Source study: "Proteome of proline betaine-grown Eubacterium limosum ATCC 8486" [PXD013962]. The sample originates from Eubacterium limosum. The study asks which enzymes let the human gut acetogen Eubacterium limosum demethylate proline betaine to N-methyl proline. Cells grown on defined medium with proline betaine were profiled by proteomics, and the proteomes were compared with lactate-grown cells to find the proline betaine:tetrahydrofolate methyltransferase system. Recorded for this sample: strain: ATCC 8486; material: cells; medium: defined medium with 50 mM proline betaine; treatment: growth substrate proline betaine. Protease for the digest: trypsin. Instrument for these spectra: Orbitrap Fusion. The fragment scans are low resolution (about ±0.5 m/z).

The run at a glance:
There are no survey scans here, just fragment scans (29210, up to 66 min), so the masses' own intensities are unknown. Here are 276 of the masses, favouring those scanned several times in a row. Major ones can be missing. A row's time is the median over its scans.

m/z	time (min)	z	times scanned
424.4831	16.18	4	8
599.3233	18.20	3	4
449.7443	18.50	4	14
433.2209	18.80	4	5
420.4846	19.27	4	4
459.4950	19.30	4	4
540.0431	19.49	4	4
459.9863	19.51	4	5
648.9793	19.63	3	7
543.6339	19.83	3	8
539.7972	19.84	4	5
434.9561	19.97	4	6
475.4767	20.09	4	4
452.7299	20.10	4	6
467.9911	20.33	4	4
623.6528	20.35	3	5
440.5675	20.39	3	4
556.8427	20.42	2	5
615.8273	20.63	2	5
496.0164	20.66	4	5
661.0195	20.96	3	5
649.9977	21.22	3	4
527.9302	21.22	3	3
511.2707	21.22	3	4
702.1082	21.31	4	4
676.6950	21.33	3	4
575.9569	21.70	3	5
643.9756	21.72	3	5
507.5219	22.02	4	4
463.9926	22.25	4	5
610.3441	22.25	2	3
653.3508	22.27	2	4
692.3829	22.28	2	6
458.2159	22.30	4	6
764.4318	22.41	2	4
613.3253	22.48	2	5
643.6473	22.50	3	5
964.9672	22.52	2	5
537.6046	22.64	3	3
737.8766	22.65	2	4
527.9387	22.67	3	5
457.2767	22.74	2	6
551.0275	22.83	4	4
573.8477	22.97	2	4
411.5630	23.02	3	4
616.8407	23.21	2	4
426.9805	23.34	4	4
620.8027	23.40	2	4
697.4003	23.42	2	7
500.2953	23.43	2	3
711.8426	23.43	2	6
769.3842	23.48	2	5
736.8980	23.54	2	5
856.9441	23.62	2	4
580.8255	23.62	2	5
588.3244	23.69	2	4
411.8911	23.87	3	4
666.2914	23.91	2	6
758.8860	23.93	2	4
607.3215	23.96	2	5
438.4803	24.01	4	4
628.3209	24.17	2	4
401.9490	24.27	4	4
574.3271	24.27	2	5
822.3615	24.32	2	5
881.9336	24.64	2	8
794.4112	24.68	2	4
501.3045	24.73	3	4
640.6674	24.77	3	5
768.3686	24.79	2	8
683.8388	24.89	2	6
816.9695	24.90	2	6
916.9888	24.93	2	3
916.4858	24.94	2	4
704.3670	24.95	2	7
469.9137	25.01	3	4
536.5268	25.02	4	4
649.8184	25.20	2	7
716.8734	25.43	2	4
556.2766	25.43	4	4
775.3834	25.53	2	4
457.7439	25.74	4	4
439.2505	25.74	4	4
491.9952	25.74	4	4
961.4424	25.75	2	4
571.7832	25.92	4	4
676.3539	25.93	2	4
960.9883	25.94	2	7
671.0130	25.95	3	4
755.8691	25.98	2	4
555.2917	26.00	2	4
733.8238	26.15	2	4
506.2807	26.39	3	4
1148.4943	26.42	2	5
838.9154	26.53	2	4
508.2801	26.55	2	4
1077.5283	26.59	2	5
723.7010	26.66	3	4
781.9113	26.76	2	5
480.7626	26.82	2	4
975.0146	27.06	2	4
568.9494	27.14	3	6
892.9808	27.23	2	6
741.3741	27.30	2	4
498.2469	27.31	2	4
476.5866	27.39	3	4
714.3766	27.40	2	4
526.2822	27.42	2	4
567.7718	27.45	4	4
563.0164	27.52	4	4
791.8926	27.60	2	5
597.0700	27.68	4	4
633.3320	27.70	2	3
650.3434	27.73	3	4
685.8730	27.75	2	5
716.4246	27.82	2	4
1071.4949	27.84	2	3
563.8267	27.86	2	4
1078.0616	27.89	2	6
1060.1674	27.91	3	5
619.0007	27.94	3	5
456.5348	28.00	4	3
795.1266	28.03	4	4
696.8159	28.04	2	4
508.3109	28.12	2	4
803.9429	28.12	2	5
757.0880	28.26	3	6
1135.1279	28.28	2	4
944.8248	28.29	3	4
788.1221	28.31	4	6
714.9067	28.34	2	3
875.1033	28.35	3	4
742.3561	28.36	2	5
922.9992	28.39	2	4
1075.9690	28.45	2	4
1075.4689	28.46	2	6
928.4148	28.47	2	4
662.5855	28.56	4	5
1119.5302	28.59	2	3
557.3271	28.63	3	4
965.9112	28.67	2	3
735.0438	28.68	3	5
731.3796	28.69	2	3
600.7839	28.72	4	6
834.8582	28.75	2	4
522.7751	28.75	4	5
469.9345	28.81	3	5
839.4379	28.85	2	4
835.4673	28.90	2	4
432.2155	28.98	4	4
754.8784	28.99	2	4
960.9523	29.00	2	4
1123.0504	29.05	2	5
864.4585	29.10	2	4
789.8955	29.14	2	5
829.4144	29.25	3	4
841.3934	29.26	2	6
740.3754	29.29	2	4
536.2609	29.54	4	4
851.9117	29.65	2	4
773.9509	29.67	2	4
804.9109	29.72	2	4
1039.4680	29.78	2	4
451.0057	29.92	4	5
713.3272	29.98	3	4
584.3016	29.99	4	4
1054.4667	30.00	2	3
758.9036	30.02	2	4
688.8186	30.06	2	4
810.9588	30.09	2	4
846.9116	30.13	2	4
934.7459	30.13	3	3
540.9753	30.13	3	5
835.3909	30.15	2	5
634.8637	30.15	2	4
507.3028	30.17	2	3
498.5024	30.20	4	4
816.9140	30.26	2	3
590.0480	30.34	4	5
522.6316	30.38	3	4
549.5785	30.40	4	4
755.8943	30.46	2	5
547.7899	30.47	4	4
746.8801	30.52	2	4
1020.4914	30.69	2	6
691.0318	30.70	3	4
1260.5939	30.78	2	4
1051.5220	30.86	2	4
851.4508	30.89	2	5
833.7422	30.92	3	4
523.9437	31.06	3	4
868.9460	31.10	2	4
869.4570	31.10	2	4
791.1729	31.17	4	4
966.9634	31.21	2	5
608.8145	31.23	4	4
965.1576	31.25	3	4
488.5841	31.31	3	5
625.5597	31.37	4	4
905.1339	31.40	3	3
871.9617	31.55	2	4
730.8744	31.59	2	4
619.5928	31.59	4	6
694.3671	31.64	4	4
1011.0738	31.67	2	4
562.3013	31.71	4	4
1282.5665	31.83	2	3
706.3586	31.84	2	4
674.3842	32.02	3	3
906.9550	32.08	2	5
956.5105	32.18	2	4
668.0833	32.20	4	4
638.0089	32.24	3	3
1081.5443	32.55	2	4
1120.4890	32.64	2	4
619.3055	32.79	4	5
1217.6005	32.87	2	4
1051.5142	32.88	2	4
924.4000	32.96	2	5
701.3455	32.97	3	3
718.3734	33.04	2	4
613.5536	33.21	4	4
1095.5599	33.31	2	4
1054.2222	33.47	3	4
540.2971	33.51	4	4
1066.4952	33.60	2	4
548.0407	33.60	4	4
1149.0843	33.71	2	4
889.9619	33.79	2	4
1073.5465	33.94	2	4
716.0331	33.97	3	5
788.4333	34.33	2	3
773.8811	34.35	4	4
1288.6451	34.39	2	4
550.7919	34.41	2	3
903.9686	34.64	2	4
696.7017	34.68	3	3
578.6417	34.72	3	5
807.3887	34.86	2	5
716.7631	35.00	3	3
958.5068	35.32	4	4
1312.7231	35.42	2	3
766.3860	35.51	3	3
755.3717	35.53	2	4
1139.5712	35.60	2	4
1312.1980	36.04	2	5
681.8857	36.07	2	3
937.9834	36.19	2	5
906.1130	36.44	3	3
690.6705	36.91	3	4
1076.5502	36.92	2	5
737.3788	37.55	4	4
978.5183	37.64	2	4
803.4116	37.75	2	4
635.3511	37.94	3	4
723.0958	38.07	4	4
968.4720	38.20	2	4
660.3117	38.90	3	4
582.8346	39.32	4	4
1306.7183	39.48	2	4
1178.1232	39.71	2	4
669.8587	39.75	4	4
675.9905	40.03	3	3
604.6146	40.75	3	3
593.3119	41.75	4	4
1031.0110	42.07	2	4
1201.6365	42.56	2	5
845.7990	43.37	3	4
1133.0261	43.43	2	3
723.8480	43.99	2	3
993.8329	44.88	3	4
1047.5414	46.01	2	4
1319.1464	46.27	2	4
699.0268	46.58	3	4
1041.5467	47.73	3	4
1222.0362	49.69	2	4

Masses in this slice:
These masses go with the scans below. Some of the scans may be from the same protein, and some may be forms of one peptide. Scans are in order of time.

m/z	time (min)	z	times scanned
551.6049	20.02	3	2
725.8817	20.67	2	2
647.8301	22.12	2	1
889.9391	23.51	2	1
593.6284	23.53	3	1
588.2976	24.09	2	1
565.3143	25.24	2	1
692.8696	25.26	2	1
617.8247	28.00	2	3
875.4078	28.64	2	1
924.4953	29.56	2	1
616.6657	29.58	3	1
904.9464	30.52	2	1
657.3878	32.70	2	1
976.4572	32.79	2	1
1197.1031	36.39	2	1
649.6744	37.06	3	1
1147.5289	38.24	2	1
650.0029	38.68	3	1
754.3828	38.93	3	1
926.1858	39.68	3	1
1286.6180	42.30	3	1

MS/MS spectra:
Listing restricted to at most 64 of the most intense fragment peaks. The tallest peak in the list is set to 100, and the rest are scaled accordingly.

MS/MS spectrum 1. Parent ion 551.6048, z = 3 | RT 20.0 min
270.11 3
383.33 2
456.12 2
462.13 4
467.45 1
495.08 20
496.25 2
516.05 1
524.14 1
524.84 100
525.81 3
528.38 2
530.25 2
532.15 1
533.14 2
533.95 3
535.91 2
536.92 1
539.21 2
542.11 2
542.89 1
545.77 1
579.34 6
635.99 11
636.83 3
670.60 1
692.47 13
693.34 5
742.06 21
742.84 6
Call: AVVIISHGMC(cam)EHSGR
Conf.: confident
Source protein: Lysophospholipase (B2M23_05555, A0AAC9W4Q2)
Marked peaks: 742.06 (y13 2+), 495.08 (y13 3+), 692.47 (y12 2+), 635.99 (y11 2+), 579.34 (y10 2+), 462.13 (y12 3+), 270.11 (b3), 535.91 (y9 2+)

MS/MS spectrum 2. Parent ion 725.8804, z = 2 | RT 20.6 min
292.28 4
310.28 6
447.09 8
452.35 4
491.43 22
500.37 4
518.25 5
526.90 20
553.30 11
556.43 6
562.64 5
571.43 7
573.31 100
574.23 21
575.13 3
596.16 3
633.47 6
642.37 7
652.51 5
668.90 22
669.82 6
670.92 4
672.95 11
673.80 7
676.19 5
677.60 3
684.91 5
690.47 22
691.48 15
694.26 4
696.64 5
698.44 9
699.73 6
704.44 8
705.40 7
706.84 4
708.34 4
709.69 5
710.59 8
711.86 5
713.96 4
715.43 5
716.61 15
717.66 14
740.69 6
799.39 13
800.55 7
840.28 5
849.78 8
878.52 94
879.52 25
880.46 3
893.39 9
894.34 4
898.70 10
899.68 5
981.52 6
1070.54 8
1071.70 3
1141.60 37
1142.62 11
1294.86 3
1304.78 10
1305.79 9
Call: RLTSDPEVTAAYK
Conf.: confident
Source protein: Lysophospholipase (B2M23_05555, A0AAC9W4Q2)
Marked peaks: 573.31 (b5), 878.52 (y8), 1141.60 (b11), 879.52 (y8 iso1), 491.43 (b9-H2O 2+), 574.23 (b5 iso1), 526.90 (b10-H2O 2+), 799.39 (b7), 1142.62 (b11 iso1), 553.30 (y5), 1304.78 (b12), 1305.79 (b12 iso1), 1070.54 (b10), 642.37 (a6), 800.55 (b7 iso1), 310.28 (y2), 981.52 (b9-H2O), 556.43 (b5-NH3), 452.35 (y4), 1071.70 (b10 iso1)

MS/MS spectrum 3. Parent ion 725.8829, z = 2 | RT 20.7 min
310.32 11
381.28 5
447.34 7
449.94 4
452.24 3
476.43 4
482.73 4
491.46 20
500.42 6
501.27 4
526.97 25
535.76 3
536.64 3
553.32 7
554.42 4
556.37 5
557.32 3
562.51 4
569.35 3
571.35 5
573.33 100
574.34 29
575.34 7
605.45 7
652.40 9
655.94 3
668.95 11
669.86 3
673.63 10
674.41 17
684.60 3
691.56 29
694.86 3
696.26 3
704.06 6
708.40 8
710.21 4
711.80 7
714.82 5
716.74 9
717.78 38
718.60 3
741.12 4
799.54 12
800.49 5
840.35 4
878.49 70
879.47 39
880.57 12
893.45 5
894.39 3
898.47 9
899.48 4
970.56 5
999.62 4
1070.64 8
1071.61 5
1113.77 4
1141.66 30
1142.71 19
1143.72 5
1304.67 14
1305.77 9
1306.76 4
The same precursor as scan 2 and at about the same time. Shared peaks include scan 2's b7, b10, b11, b12, y2, y4, y5 and y8.
Call: RLTSDPEVTAAYK
Conf.: confident
Source protein: Lysophospholipase (B2M23_05555, A0AAC9W4Q2)
Marked peaks: 573.33 (b5), 878.49 (y8), 879.47 (y8 iso1), 717.78 (precursor-NH3 2+), 1141.66 (b11), 574.34 (b5 iso1), 526.97 (b10-H2O 2+), 491.46 (b9-H2O 2+), 1142.71 (b11 iso1), 1304.67 (b12), 799.54 (b7), 310.32 (y2), 898.47 (b8), 652.40 (y6), 1305.77 (b12 iso1), 716.74 (precursor-H2O 2+), 1070.64 (b10), 553.32 (y5), 800.49 (b7 iso1), 556.37 (b5-NH3), 381.28 (y3), 1071.61 (b10 iso1), 899.48 (b8 iso1), 999.62 (b9), 554.42 (y5 iso1), 452.24 (y4)

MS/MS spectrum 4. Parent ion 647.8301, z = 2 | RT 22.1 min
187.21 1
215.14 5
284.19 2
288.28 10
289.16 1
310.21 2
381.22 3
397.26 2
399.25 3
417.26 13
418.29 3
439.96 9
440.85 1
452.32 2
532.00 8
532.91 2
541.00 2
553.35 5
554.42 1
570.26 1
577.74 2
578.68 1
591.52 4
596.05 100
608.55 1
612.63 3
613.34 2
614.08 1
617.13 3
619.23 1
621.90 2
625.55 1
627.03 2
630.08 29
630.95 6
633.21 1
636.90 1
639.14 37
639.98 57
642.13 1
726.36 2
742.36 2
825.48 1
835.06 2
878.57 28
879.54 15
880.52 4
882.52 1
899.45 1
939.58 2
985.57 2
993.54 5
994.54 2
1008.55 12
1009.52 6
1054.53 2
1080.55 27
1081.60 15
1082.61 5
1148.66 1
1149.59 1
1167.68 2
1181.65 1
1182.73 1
Relative to scan 2, the neutral mass is about 156.10 Da lighter. Recurring here: that scan's y4, y5 and y8. Shifted by that mass: that scan's b5 to 417.26 (b4 here), b11 to 985.57 (b10 here).
Call: LTSDPEVTAAYK
Conf.: confident
Source protein: Lysophospholipase (B2M23_05555, A0AAC9W4Q2)
Marked peaks: 639.14 (precursor-H2O 2+), 878.57 (y8), 1080.55 (y10), 879.54 (y8 iso1), 1081.60 (y10 iso1), 417.26 (b4), 439.96 (y8 2+), 532.00 (y10-H2O 2+), 215.14 (b2), 993.54 (y9), 553.35 (y5), 591.52 (y11 2+), 399.25 (b4-H2O), 381.22 (y3), 418.29 (b4 iso1), 994.54 (y9 iso1), 742.36 (b7), 541.00 (y10 2+), 452.32 (y4), 985.57 (b10), 554.42 (y5 iso1)

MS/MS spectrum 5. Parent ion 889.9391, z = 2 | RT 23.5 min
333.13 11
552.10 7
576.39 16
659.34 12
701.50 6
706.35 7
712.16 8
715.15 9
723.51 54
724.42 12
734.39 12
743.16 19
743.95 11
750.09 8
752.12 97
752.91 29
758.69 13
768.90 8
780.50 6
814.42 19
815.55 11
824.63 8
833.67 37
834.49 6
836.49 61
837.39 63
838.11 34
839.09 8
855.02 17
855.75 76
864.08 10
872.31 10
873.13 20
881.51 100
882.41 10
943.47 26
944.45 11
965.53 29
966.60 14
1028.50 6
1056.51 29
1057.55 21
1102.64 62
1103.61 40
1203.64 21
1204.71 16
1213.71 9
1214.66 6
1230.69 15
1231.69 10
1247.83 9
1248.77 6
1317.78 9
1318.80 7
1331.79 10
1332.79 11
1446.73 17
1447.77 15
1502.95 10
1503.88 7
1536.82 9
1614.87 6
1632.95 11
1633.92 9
Call: IYGNTQHEIFNESVK
Conf.: confident
Source protein: Lysophospholipase (B2M23_05555, A0AAC9W4Q2)
Marked peaks: 752.12 (y13 2+), 1102.64 (y9), 836.49 (y7), 723.51 (y6), 1103.61 (y9 iso1), 833.67 (y14 2+), 965.53 (y8), 1056.51 (b9), 943.47 (b8), 1203.64 (b10), 1057.55 (b9 iso1), 814.42 (b7), 1446.73 (b12), 1204.71 (b10 iso1), 576.39 (y5), 1230.69 (y10), 1447.77 (b12 iso1), 966.60 (y8 iso1), 724.42 (y6 iso1), 659.34 (b6-H2O), 815.55 (b7 iso1), 333.13 (y3), 944.45 (b8 iso1), 1632.95 (b14), 1231.69 (y10 iso1), 1331.79 (y11), 1213.71 (y10-NH3), 1633.92 (b14 iso1), 1317.78 (b11), 824.63 (y14-H2O 2+), 552.10 (y9 2+), 706.35 (y6-NH3), 1318.80 (b11 iso1), 1214.66 (y10-NH3 iso1), 1614.87 (b14-H2O), 1028.50 (a9)

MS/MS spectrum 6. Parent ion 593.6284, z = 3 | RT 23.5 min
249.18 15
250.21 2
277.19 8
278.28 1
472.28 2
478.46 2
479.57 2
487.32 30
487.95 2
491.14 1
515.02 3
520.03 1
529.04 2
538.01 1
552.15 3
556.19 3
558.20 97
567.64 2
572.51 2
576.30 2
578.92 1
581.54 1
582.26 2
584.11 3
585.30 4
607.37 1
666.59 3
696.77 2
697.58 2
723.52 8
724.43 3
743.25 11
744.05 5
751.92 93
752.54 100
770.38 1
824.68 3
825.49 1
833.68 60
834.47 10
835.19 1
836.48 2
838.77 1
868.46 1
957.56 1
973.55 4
The same neutral mass as scan 5, at another charge and at about the same time. Shared peaks include scan 5's y9 2+, y13 2+ and y14 2+.
Call: IYGNTQHEIFNESVK
Conf.: confident
Source protein: Lysophospholipase (B2M23_05555, A0AAC9W4Q2)
Marked peaks: 558.20 (y5-H2O), 751.92 (y13 2+), 833.68 (y14 2+), 249.18 (a2), 743.25 (y13-H2O 2+ or y13-NH3 2+), 723.52 (y12 2+ or y6), 277.19 (b2), 556.19 (y14 3+), 552.15 (y9 2+), 666.59 (y11 2+), 529.04 (b9 2+)

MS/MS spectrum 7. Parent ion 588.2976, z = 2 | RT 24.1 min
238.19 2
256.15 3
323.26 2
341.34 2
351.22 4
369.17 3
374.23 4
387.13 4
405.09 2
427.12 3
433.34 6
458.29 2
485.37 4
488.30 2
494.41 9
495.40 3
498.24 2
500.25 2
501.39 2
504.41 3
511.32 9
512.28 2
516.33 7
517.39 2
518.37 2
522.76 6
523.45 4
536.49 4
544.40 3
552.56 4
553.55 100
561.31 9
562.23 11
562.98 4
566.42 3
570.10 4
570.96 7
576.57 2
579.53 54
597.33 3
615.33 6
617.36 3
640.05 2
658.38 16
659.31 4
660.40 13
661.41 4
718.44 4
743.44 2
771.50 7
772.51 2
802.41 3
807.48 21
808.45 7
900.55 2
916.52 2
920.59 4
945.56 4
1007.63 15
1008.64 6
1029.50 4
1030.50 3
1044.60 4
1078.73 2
Call: MGSEIFHNLK
Conf.: confident
Source protein: Enolase (eno, A0ABT5UN85)
Marked peaks: 579.53 (precursor-H2O 2+), 658.38 (y5), 511.32 (y4), 494.41 (y8 2+ or y4-NH3), 771.50 (y6), 659.31 (y5 iso1), 1029.50 (b9), 374.23 (y3), 1044.60 (y9), 387.13 (b4-H2O), 802.41 (b7), 1030.50 (b9 iso1), 518.37 (b5), 900.55 (y7), 772.51 (y6 iso1), 916.52 (b8), 500.25 (b5-H2O), 512.28 (y4 iso1), 405.09 (b4)

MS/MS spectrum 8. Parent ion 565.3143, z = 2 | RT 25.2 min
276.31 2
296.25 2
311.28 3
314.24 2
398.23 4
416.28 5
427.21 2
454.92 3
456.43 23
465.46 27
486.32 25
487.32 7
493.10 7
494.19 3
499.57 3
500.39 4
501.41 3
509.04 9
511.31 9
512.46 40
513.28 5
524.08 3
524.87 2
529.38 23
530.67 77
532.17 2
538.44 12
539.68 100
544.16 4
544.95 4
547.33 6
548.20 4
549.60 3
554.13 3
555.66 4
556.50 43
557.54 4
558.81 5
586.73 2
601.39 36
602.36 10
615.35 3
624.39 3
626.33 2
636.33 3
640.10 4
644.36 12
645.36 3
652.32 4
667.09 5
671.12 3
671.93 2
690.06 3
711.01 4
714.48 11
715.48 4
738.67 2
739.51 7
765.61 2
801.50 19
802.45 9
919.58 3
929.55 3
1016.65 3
Call: ISQSLDPLTR
Conf.: confident
Source protein: Lysophospholipase (B2M23_05555, A0AAC9W4Q2)
Marked peaks: 556.50 (precursor-H2O 2+), 601.39 (y5), 465.46 (y8 2+), 486.32 (y4), 456.43 (y8-H2O 2+), 529.38 (b5), 801.50 (y7), 644.36 (b6), 714.48 (y6), 602.36 (y5 iso1), 802.45 (y7 iso1), 511.31 (b5-H2O), 509.04 (y9 2+), 487.32 (y4 iso1), 416.28 (b4), 398.23 (b4-H2O), 715.48 (y6 iso1), 929.55 (y8), 311.28 (b3-H2O), 645.36 (b6 iso1), 1016.65 (y9), 626.33 (b6-H2O), 276.31 (y2)

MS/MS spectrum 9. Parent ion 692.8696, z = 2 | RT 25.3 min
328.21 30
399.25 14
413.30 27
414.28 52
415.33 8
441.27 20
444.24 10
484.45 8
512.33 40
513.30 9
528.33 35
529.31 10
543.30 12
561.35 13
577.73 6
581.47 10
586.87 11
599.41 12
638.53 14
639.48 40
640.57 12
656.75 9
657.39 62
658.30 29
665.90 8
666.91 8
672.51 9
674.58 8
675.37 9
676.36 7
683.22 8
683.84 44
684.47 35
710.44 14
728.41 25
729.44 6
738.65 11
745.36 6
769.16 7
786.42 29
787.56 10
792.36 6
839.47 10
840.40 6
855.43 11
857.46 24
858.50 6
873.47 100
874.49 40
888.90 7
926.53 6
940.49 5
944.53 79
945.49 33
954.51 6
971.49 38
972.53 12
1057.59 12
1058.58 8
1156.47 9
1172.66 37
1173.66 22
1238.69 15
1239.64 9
Call: IVDIASEENPGLK
Conf.: confident
Source protein: Lysophospholipase (B2M23_05555, A0AAC9W4Q2)
Marked peaks: 873.47 (y8), 944.53 (y9), 657.39 (y6), 414.28 (y4), 683.84 (precursor-H2O 2+), 874.49 (y8 iso1), 512.33 (b5), 971.49 (b9), 1172.66 (y11), 528.33 (y5), 945.49 (y9 iso1), 328.21 (b3), 658.30 (y6 iso1), 786.42 (y7), 413.30 (a4), 728.41 (b7), 857.46 (b8), 1173.66 (y11 iso1), 441.27 (b4), 1238.69 (b12), 710.44 (b7-H2O), 972.53 (b9 iso1), 1057.59 (y10), 599.41 (b6), 586.87 (y11 2+), 855.43 (y8-H2O), 787.56 (y7 iso1), 839.47 (b8-H2O), 513.30 (b5 iso1), 1239.64 (b12 iso1), 415.33 (y4 iso1), 1058.58 (y10 iso1), 577.73 (y11-H2O 2+), 926.53 (y9-H2O), 858.50 (b8 iso1), 954.51 (b9-NH3), 840.40 (b8-H2O iso1), 729.44 (b7 iso1)

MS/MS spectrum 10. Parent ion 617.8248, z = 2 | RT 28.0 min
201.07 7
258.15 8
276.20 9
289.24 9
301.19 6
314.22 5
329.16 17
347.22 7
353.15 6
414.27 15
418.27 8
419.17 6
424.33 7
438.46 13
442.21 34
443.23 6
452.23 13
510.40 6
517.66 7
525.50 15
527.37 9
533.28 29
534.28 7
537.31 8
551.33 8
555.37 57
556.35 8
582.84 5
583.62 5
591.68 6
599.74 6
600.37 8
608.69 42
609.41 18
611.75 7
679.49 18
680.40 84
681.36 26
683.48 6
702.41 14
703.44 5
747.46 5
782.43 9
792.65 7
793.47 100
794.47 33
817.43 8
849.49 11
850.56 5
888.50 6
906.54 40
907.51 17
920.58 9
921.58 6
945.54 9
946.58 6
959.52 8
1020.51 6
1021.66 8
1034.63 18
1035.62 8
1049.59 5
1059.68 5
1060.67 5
Call: AEGAILFDAATR
Conf.: confident
Source protein: Lysophospholipase (B2M23_05555, A0AAC9W4Q2)
Marked peaks: 793.47 (y7), 680.40 (y6), 555.37 (b6), 608.69 (precursor-H2O 2+), 906.54 (y8), 442.21 (b5), 794.47 (y7 iso1), 533.28 (y5), 681.36 (y6 iso1), 1034.63 (y10), 329.16 (b4), 907.51 (y8 iso1), 414.27 (a5), 702.41 (b7), 276.20 (y2), 527.37 (a6), 418.27 (y4), 959.52 (b10), 556.35 (b6 iso1), 1035.62 (y10 iso1), 817.43 (b8), 537.31 (b6-H2O), 347.22 (y3), 424.33 (b5-H2O), 534.28 (y5 iso1), 201.07 (b2), 301.19 (a4), 443.23 (b5 iso1), 1060.67 (b11), 703.44 (b7 iso1)

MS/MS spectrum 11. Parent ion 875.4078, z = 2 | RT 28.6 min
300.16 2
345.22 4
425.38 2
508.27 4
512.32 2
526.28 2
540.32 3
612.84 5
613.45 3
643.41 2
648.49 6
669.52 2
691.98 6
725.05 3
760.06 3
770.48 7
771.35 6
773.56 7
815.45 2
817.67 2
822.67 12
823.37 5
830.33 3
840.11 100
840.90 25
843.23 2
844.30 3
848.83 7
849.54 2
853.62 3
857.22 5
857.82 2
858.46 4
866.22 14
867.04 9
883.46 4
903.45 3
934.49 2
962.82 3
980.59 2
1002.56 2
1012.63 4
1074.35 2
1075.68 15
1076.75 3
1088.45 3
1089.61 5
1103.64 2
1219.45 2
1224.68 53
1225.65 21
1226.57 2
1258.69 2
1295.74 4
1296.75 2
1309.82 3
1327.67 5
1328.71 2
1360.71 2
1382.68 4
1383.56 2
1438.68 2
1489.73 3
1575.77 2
Call: GFYSAPDEITEDLHR
Conf.: confident
Source protein: Lysophospholipase (B2M23_05555, A0AAC9W4Q2)
Marked peaks: 1224.68 (y10), 1225.65 (y10 iso1), 866.22 (precursor-H2O 2+), 773.56 (y13 2+), 770.48 (y6), 648.49 (y11 2+), 691.98 (y12 2+), 612.84 (y10 2+), 508.27 (b5-H2O), 1382.68 (y12), 1295.74 (y11), 1012.63 (y8), 883.46 (y7), 540.32 (y4), 849.54 (b8-H2O), 1383.56 (y12 iso1), 425.38 (y3), 980.59 (b9), 1438.68 (b13), 1296.75 (y11 iso1), 1575.77 (b14), 526.28 (b5)

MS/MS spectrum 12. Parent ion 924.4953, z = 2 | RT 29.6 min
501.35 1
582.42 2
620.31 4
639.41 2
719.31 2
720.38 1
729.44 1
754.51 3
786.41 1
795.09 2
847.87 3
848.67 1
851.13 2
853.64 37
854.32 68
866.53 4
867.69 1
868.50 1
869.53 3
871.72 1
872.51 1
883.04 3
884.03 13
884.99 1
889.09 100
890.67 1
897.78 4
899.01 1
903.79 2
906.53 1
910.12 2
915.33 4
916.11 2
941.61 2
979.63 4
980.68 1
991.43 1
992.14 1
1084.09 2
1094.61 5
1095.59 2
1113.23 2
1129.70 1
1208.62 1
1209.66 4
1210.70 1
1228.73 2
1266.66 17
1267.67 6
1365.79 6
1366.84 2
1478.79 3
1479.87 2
Call: KIQLVGDDLFVTNTER
Conf.: confident
Source protein: Enolase (eno, A0ABT5UN85)
Marked peaks: 1266.66 (y11), 1267.67 (y11 iso1), 1365.79 (y12), 1094.61 (y9), 979.63 (y8), 620.31 (y5), 866.53 (y7), 1209.66 (y10), 754.51 (b7), 1478.79 (y13), 869.53 (b8), 795.09 (y14-H2O 2+), 719.31 (y6), 582.42 (b5), 1228.73 (b11), 1095.59 (y9 iso1), 1366.84 (y12 iso1), 1479.87 (y13 iso1), 980.68 (y8 iso1), 720.38 (y6 iso1), 867.69 (y7 iso1), 1129.70 (b10)

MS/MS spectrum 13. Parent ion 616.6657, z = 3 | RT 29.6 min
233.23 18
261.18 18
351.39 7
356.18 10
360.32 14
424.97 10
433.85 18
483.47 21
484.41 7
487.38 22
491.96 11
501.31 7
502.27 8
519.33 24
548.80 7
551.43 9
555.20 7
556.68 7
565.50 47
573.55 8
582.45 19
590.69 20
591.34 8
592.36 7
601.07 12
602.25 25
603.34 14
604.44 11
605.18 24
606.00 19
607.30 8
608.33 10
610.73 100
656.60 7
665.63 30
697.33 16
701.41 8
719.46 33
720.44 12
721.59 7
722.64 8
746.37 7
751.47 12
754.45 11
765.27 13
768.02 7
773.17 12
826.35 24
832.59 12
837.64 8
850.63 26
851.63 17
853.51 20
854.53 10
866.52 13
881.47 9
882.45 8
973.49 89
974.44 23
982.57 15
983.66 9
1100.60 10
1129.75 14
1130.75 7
The same neutral mass as scan 12, in a different charge state and at about the same time. Recurring here: scan 12's b5, b7, b10, y6 and y7.
Call: KIQLVGDDLFVTNTER
Conf.: confident
Source protein: Enolase (eno, A0ABT5UN85)
Marked peaks: 610.73 (precursor-H2O 3+), 565.50 (b10 2+), 719.46 (y6), 665.63 (b12 2+), 519.33 (y4), 582.45 (b5), 433.85 (y7 2+), 982.57 (b9), 360.32 (y6 2+), 1129.75 (b10), 866.52 (y7), 720.44 (y6 iso1), 773.17 (b14 2+), 491.96 (b9 2+), 754.45 (b7), 983.66 (b9 iso1), 837.64 (b15 2+), 502.27 (y4-NH3), 722.64 (b13 2+), 701.41 (y6-H2O), 1130.75 (b10 iso1), 501.31 (y4-H2O), 656.60 (b12-H2O 2+)

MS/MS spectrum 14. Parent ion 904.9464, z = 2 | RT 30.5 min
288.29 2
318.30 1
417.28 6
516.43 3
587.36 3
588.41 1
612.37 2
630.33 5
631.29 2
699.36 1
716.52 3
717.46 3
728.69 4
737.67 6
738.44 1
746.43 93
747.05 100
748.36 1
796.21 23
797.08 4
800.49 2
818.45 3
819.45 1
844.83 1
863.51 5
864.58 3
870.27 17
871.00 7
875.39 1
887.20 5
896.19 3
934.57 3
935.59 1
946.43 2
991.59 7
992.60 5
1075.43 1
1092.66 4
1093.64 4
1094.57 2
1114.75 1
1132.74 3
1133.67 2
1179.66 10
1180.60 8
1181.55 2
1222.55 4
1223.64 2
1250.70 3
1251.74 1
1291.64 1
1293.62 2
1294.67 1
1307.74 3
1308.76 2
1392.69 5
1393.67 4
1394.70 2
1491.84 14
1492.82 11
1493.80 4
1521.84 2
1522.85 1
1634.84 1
Call: SMVPSGASTGAFEAVELR
Conf.: confident
Source protein: Enolase (eno, A0ABT5UN85)
Marked peaks: 746.43 (y15 2+), 796.21 (y16 2+), 1491.84 (y15), 1492.82 (y15 iso1), 1179.66 (y11), 1180.60 (y11 iso1), 991.59 (y9), 417.28 (y3), 1392.69 (b15), 863.51 (y7), 992.60 (y9 iso1), 630.33 (b7), 1393.67 (b15 iso1), 1093.64 (b12), 1092.66 (y10), 1222.55 (b13), 864.58 (y7 iso1), 716.52 (y6), 587.36 (y5), 896.19 (precursor-H2O 2+), 1250.70 (y12), 934.57 (y8), 516.43 (y4), 1307.74 (y13), 818.45 (b9), 946.43 (b11), 1293.62 (b14), 1521.84 (b16), 288.29 (y2), 1308.76 (y13 iso1), 612.37 (b7-H2O), 1223.64 (b13 iso1), 1094.57 (b12 iso1), 631.29 (b7 iso1), 1634.84 (b17), 588.41 (y5 iso1), 935.59 (y8 iso1), 1251.74 (y12 iso1), 1294.67 (b14 iso1), 819.45 (b9 iso1), 1522.85 (b16 iso1)

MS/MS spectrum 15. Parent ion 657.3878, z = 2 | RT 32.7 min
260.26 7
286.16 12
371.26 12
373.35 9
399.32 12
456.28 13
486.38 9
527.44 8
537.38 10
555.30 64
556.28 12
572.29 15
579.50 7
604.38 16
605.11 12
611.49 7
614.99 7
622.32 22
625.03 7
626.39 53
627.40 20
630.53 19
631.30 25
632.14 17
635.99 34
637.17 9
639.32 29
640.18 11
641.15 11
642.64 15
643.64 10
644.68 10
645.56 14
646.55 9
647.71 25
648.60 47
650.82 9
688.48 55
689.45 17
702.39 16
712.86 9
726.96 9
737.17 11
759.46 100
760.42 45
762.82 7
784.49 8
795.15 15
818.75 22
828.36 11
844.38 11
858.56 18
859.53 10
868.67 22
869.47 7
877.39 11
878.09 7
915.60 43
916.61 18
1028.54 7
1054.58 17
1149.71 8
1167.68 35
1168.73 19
Call: GIDLGVAN(deam)SILIK
Conf.: probable
Source protein: Enolase (eno, A0ABT5UN85)
Marked peaks: 759.46 (y7), 555.30 (b6), 688.48 (y6), 626.39 (b7), 648.60 (precursor-H2O 2+), 760.42 (y7 iso1), 915.60 (y9), 1167.68 (b12), 627.40 (b7 iso1), 1168.73 (b12 iso1), 916.61 (y9 iso1), 858.56 (y8), 1054.58 (b11), 689.45 (y6 iso1), 456.28 (b5), 371.26 (a4), 286.16 (b3), 556.28 (b6 iso1), 399.32 (b4), 828.36 (b9), 537.38 (b6-H2O), 859.53 (y8 iso1), 373.35 (y3), 486.38 (y4), 1149.71 (b12-H2O), 527.44 (a6), 260.26 (y2), 1028.54 (y10)

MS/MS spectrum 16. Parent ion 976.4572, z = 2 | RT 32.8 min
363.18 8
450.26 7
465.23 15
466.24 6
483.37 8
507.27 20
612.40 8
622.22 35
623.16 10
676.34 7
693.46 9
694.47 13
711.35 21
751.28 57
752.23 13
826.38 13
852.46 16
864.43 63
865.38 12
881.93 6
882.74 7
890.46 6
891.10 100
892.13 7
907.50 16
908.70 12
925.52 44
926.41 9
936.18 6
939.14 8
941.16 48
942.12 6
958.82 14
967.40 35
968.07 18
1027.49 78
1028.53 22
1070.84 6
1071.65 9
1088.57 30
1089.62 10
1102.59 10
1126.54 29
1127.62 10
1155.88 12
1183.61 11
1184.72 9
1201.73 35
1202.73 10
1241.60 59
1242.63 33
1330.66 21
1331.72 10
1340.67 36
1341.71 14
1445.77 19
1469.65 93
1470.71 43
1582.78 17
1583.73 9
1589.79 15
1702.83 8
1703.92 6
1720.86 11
Call: GNPTIEVDVYLEDGSMGR
Conf.: confident
Source protein: Enolase (eno, A0ABT5UN85)
Marked peaks: 891.10 (y16 2+), 1469.65 (y13), 1027.49 (y9), 864.43 (y8), 1241.60 (y11), 751.28 (y7), 925.52 (b9), 1470.71 (y13 iso1), 1340.67 (y12), 622.22 (y6), 1201.73 (b11), 967.40 (precursor-H2O 2+), 1242.63 (y11 iso1), 1088.57 (b10), 1126.54 (y10), 1028.53 (y9 iso1), 711.35 (b7), 1330.66 (b12), 507.27 (y5), 1445.77 (b13), 1582.78 (y14), 907.50 (b9-H2O), 1589.79 (b15), 465.23 (b5-H2O), 1341.71 (y12 iso1), 752.23 (y7 iso1), 826.38 (b8), 694.47 (b7-NH3), 865.38 (y8 iso1), 1720.86 (b16), 1183.61 (b11-H2O), 623.16 (y6 iso1), 1331.72 (b12 iso1), 1202.73 (b11 iso1), 1089.62 (b10 iso1), 1127.62 (y10 iso1), 926.41 (b9 iso1), 1184.72 (b11-H2O iso1), 1583.73 (y14 iso1), 693.46 (b7-H2O), 612.40 (b6), 939.14 (y17-H2O 2+), 483.37 (b5), 1702.83 (b16-H2O), 363.18 (y3), 450.26 (y4), 881.93 (y16-H2O 2+)

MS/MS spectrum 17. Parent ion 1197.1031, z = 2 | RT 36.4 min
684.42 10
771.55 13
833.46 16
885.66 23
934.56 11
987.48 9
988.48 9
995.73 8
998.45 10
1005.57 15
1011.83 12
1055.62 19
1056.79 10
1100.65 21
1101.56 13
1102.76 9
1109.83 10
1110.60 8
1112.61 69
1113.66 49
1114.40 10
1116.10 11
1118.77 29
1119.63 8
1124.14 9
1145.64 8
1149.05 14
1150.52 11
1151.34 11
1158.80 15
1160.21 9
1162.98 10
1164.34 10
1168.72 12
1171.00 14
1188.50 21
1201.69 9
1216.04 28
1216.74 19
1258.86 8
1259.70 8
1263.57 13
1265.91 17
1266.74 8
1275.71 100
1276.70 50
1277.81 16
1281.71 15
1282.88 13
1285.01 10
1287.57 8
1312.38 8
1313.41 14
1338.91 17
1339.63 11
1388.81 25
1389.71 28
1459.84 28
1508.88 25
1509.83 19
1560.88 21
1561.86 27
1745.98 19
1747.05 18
Call: IEEYLGQTAIYGGINSFYNLK
Conf.: confident
Source protein: Enolase (eno, A0ABT5UN85)
Marked peaks: 1275.71 (y11), 1112.61 (y10), 1276.70 (y11 iso1), 1113.66 (y10 iso1), 1118.77 (b10), 1459.84 (y13), 1388.81 (y12), 1508.88 (b14), 885.66 (y7), 1100.65 (b10-H2O), 1560.88 (y14), 1745.98 (y16), 1509.83 (b14 iso1), 1055.62 (y9), 1747.05 (y16 iso1), 833.46 (b7), 1281.71 (b11), 1005.57 (b9), 771.55 (y6), 1282.88 (b11 iso1), 1101.56 (b10-H2O iso1), 1011.83 (y18 2+), 934.56 (b8), 1056.79 (y9 iso1), 684.42 (y5), 988.48 (b9-NH3), 987.48 (b9-H2O), 1119.63 (b10 iso1), 1258.86 (y11-NH3), 1259.70 (y11-NH3 iso1)

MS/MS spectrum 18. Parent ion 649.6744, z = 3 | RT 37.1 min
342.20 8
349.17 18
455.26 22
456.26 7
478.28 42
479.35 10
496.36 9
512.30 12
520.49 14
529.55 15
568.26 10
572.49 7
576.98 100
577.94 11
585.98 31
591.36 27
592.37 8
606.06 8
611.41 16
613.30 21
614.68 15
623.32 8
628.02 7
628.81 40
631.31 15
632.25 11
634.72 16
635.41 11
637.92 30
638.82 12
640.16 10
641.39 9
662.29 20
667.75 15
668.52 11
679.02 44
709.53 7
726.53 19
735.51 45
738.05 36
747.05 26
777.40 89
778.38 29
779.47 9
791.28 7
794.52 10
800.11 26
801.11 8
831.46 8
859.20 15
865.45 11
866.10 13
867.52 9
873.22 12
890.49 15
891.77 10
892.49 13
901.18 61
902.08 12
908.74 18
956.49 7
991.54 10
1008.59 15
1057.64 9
Call: VNQIGTLTETLDAIEMAK
Conf.: confident
Source protein: Enolase (eno, A0ABT5UN85)
Marked peaks: 576.98 (b11-H2O 2+), 777.40 (y7), 901.18 (b17 2+), 735.51 (b14 2+), 679.02 (b13 2+), 478.28 (y4), 738.05 (y14-H2O 2+), 585.98 (b11 2+), 778.38 (y7 iso1), 591.36 (y5), 747.05 (y14 2+), 800.11 (b15 2+), 455.26 (b4), 613.30 (b6), 662.29 (y6), 726.53 (b14-H2O 2+ or b7), 349.17 (y3), 611.41 (y11 2+), 529.55 (b10 2+), 890.49 (y8), 512.30 (b5), 865.45 (b16 2+), 479.35 (y4 iso1), 991.54 (y9), 867.52 (y16 2+), 496.36 (y9 2+), 1057.64 (b10), 592.37 (y5 iso1), 342.20 (b3), 956.49 (b9), 456.26 (b4 iso1)

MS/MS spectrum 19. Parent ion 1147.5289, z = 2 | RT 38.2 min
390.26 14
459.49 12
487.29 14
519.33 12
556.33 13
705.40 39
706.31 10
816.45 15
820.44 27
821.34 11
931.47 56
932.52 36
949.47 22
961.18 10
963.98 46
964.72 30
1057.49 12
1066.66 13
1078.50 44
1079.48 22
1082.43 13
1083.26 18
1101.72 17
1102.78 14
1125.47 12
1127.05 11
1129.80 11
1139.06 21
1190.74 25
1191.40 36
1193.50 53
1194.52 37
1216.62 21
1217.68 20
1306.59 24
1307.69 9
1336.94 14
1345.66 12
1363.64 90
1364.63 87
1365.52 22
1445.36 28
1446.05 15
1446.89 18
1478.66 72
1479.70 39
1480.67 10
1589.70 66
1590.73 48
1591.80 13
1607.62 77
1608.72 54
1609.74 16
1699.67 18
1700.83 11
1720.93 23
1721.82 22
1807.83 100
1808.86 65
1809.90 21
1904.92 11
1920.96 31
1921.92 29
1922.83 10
Call: YPIISIEDGLDEEDWEGWK
Conf.: confident
Source protein: Enolase (eno, A0ABT5UN85)
Marked peaks: 1807.83 (y15), 1363.64 (y11), 1364.63 (y11 iso1), 1607.62 (y13), 1478.66 (y12), 1589.70 (b14), 1808.86 (y15 iso1), 931.47 (b8), 1608.72 (y13 iso1), 1193.50 (y9), 1590.73 (b14 iso1), 1078.50 (y8), 705.40 (y5), 1479.70 (y12 iso1), 1194.52 (y9 iso1), 932.52 (b8 iso1), 1920.96 (y16), 1921.92 (y16 iso1), 820.44 (y6), 1306.59 (y10), 1720.93 (y14), 1721.82 (y14 iso1), 1079.48 (y8 iso1), 949.47 (y7), 1216.62 (b11), 1101.72 (b10), 816.45 (b7), 390.26 (y3), 487.29 (b4), 1102.78 (b10 iso1), 556.33 (b5-H2O), 519.33 (y4), 1345.66 (b12), 1904.92 (b16), 821.34 (y6 iso1), 961.18 (y16 2+), 706.31 (y5 iso1), 1307.69 (y10 iso1)

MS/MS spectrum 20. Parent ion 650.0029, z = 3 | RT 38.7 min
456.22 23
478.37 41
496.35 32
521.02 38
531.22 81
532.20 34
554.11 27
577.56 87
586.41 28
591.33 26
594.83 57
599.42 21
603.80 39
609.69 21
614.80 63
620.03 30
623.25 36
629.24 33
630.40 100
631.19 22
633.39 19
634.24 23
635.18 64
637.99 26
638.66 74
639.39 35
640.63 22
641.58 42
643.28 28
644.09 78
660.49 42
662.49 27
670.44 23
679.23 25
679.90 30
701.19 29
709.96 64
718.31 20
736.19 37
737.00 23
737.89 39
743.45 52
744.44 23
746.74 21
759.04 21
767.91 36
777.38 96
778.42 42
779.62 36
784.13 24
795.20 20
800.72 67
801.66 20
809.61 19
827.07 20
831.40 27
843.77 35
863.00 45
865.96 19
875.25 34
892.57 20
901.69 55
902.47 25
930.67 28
Against scan 18, this peptide measures about 0.99 Da heavier. Shared peaks include that scan's y4, y5, y6, y7 and y9 2+.
Call: VN(deam)QIGTLTETLDAIEMAK
Conf.: likely
Not ruled out: VNQ(deam)IGTLTETLDAIEMAK (unlikely)
The site of the modification is ambiguous.
Source protein: Enolase (eno, A0ABT5UN85)
Marked peaks (best match): 777.38 (y7), 800.72 (b15 2+), 901.69 (b17 2+), 778.42 (y7 iso1), 478.37 (y4), 736.19 (b14 2+), 496.35 (y9 2+), 586.41 (b11 2+ or a6), 662.49 (y6), 591.33 (y5), 456.22 (b4), 865.96 (b16 2+)

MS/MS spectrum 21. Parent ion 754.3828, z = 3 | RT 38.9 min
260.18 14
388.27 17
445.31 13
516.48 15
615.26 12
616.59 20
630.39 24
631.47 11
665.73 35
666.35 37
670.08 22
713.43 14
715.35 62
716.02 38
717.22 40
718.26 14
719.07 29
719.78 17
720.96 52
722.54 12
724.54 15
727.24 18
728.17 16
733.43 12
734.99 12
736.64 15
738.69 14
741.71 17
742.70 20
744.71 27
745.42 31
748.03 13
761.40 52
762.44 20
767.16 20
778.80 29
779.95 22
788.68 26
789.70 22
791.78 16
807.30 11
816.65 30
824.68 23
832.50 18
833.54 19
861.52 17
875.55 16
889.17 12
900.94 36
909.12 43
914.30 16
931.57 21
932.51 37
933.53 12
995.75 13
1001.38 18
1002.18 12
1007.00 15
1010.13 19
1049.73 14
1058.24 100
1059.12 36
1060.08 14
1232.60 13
Call: SGETEDVTIADLVVAMNAGQIK
Conf.: confident
Source protein: Enolase (eno, A0ABT5UN85)
Marked peaks: 1058.24 (b21 2+), 715.35 (b14 2+), 761.40 (y7), 909.12 (b18 2+), 932.51 (b9), 665.73 (y13 2+ or b13 2+), 816.65 (b16 2+), 630.39 (y6), 931.57 (y9), 762.44 (y7 iso1), 616.59 (b12 2+), 832.50 (y8), 1001.38 (b20 2+), 388.27 (y3), 516.48 (y5), 260.18 (y2), 445.31 (y4), 933.53 (b9 iso1), 631.47 (y6 iso1)

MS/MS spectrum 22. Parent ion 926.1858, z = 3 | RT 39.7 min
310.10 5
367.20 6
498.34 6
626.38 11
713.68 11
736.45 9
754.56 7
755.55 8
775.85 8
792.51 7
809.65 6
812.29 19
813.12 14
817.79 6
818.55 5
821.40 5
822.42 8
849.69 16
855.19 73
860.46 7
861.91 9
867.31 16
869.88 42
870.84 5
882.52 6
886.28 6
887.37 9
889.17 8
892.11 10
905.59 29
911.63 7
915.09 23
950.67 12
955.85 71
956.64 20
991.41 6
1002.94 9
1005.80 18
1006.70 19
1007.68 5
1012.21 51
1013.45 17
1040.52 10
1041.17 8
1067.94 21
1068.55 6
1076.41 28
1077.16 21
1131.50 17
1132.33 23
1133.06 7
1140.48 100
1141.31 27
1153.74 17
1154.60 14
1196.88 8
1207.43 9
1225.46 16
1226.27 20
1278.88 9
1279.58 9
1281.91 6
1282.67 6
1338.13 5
Call: LTLGIQQLTANPTFC(cam)LPVLLLHGEK
Conf.: confident
Source protein: Lysophospholipase (B2M23_05555, A0AAC9W4Q2)
Marked peaks: 1140.48 (y20 2+), 855.19 (y23 3+), 955.85 (y17 2+), 1012.21 (y18 2+), 869.88 (y15 2+), 1076.41 (y19 2+), 1005.80 (y9), 1153.74 (b11), 1225.46 (y22 2+), 1154.60 (b11 iso1), 950.67 (b9-H2O), 713.68 (y12 2+), 626.38 (b6), 1278.88 (y11), 736.45 (b7-H2O), 1196.88 (y21 2+), 1041.17 (b19 2+), 754.56 (b7), 498.34 (b5), 367.20 (b4-H2O), 1281.91 (y23 2+), 809.65 (y7)

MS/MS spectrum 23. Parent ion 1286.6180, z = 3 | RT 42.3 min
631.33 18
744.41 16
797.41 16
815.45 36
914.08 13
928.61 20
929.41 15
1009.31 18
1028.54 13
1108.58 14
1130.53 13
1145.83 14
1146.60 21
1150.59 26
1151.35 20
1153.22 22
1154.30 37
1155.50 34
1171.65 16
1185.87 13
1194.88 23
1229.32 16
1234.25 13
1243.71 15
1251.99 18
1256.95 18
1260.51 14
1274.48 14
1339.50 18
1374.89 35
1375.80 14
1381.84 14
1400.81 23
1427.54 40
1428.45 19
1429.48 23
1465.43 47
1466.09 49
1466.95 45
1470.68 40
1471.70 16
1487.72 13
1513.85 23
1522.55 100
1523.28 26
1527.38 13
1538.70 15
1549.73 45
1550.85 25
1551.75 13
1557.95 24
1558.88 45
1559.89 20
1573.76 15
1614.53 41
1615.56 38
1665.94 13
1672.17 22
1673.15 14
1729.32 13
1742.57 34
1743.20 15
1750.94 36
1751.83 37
Call: AVENVNYMAEHLVGMDALDQVALDEAMIAIDGTPNK
Conf.: probable
Source protein: Enolase (eno, A0ABT5UN85)
Marked peaks: 1522.55 (b28 2+), 1466.09 (b27 2+), 1558.88 (y15), 1614.53 (b30 2+), 1470.68 (b13), 1750.94 (b33 2+), 815.45 (y8), 1374.89 (y13), 1150.59 (b21 2+), 1557.95 (b29 2+), 1194.88 (y23 2+), 1672.17 (b31 2+), 1559.89 (y15 iso1), 928.61 (y9), 631.33 (y6), 1471.70 (b13 iso1), 744.41 (y7), 797.41 (y8-H2O), 929.41 (y9 iso1), 1375.80 (y13 iso1), 1130.53 (y11), 1487.72 (y14)

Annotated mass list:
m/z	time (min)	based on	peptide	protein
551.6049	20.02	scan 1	AVVIISHGMC(cam)EHSGR	Lysophospholipase (A0AAC9W4Q2)
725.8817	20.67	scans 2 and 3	RLTSDPEVTAAYK	Lysophospholipase (A0AAC9W4Q2)
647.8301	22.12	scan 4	LTSDPEVTAAYK	Lysophospholipase (A0AAC9W4Q2)
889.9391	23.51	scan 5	IYGNTQHEIFNESVK	Lysophospholipase (A0AAC9W4Q2)
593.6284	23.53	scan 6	IYGNTQHEIFNESVK	Lysophospholipase (A0AAC9W4Q2)
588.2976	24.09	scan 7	MGSEIFHNLK	eno
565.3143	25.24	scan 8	ISQSLDPLTR	Lysophospholipase (A0AAC9W4Q2)
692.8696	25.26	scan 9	IVDIASEENPGLK	Lysophospholipase (A0AAC9W4Q2)
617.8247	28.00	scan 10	AEGAILFDAATR	Lysophospholipase (A0AAC9W4Q2)
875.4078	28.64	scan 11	GFYSAPDEITEDLHR	Lysophospholipase (A0AAC9W4Q2)
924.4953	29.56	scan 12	KIQLVGDDLFVTNTER	eno
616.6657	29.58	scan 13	KIQLVGDDLFVTNTER	eno
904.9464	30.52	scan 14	SMVPSGASTGAFEAVELR	eno
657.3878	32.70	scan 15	GIDLGVAN(deam)SILIK	eno
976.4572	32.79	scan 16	GNPTIEVDVYLEDGSMGR	eno
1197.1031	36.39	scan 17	IEEYLGQTAIYGGINSFYNLK	eno
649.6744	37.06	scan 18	VNQIGTLTETLDAIEMAK	eno
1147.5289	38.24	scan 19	YPIISIEDGLDEEDWEGWK	eno
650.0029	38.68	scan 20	VN(deam)QIGTLTETLDAIEMAK (site uncertain)	eno
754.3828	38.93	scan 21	SGETEDVTIADLVVAMNAGQIK	eno
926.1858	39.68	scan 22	LTLGIQQLTANPTFC(cam)LPVLLLHGEK	Lysophospholipase (A0AAC9W4Q2)
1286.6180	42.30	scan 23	AVENVNYMAEHLVGMDALDQVALDEAMIAIDGTPNK	eno

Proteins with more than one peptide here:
- Scans 1, 2, 3, 4, 5, 6, 8, 9, 10, 11 and 22: 9 peptides of Lysophospholipase (B2M23_05555, A0AAC9W4Q2). These scans cover residues 24-38, 69-96, 120-131, 140-149, 157-169, 186-210 and 235-249 of its 264 residues.
- Scans 7, 12, 13, 14, 15, 16, 17, 18, 19, 20, 21 and 23: 10 peptides of Enolase (eno, A0ABT5UN85). These scans cover residues 18-53, 68-103, 181-190, 281-299, 308-323, 327-357, 369-390 and 409-429 of its 431 residues.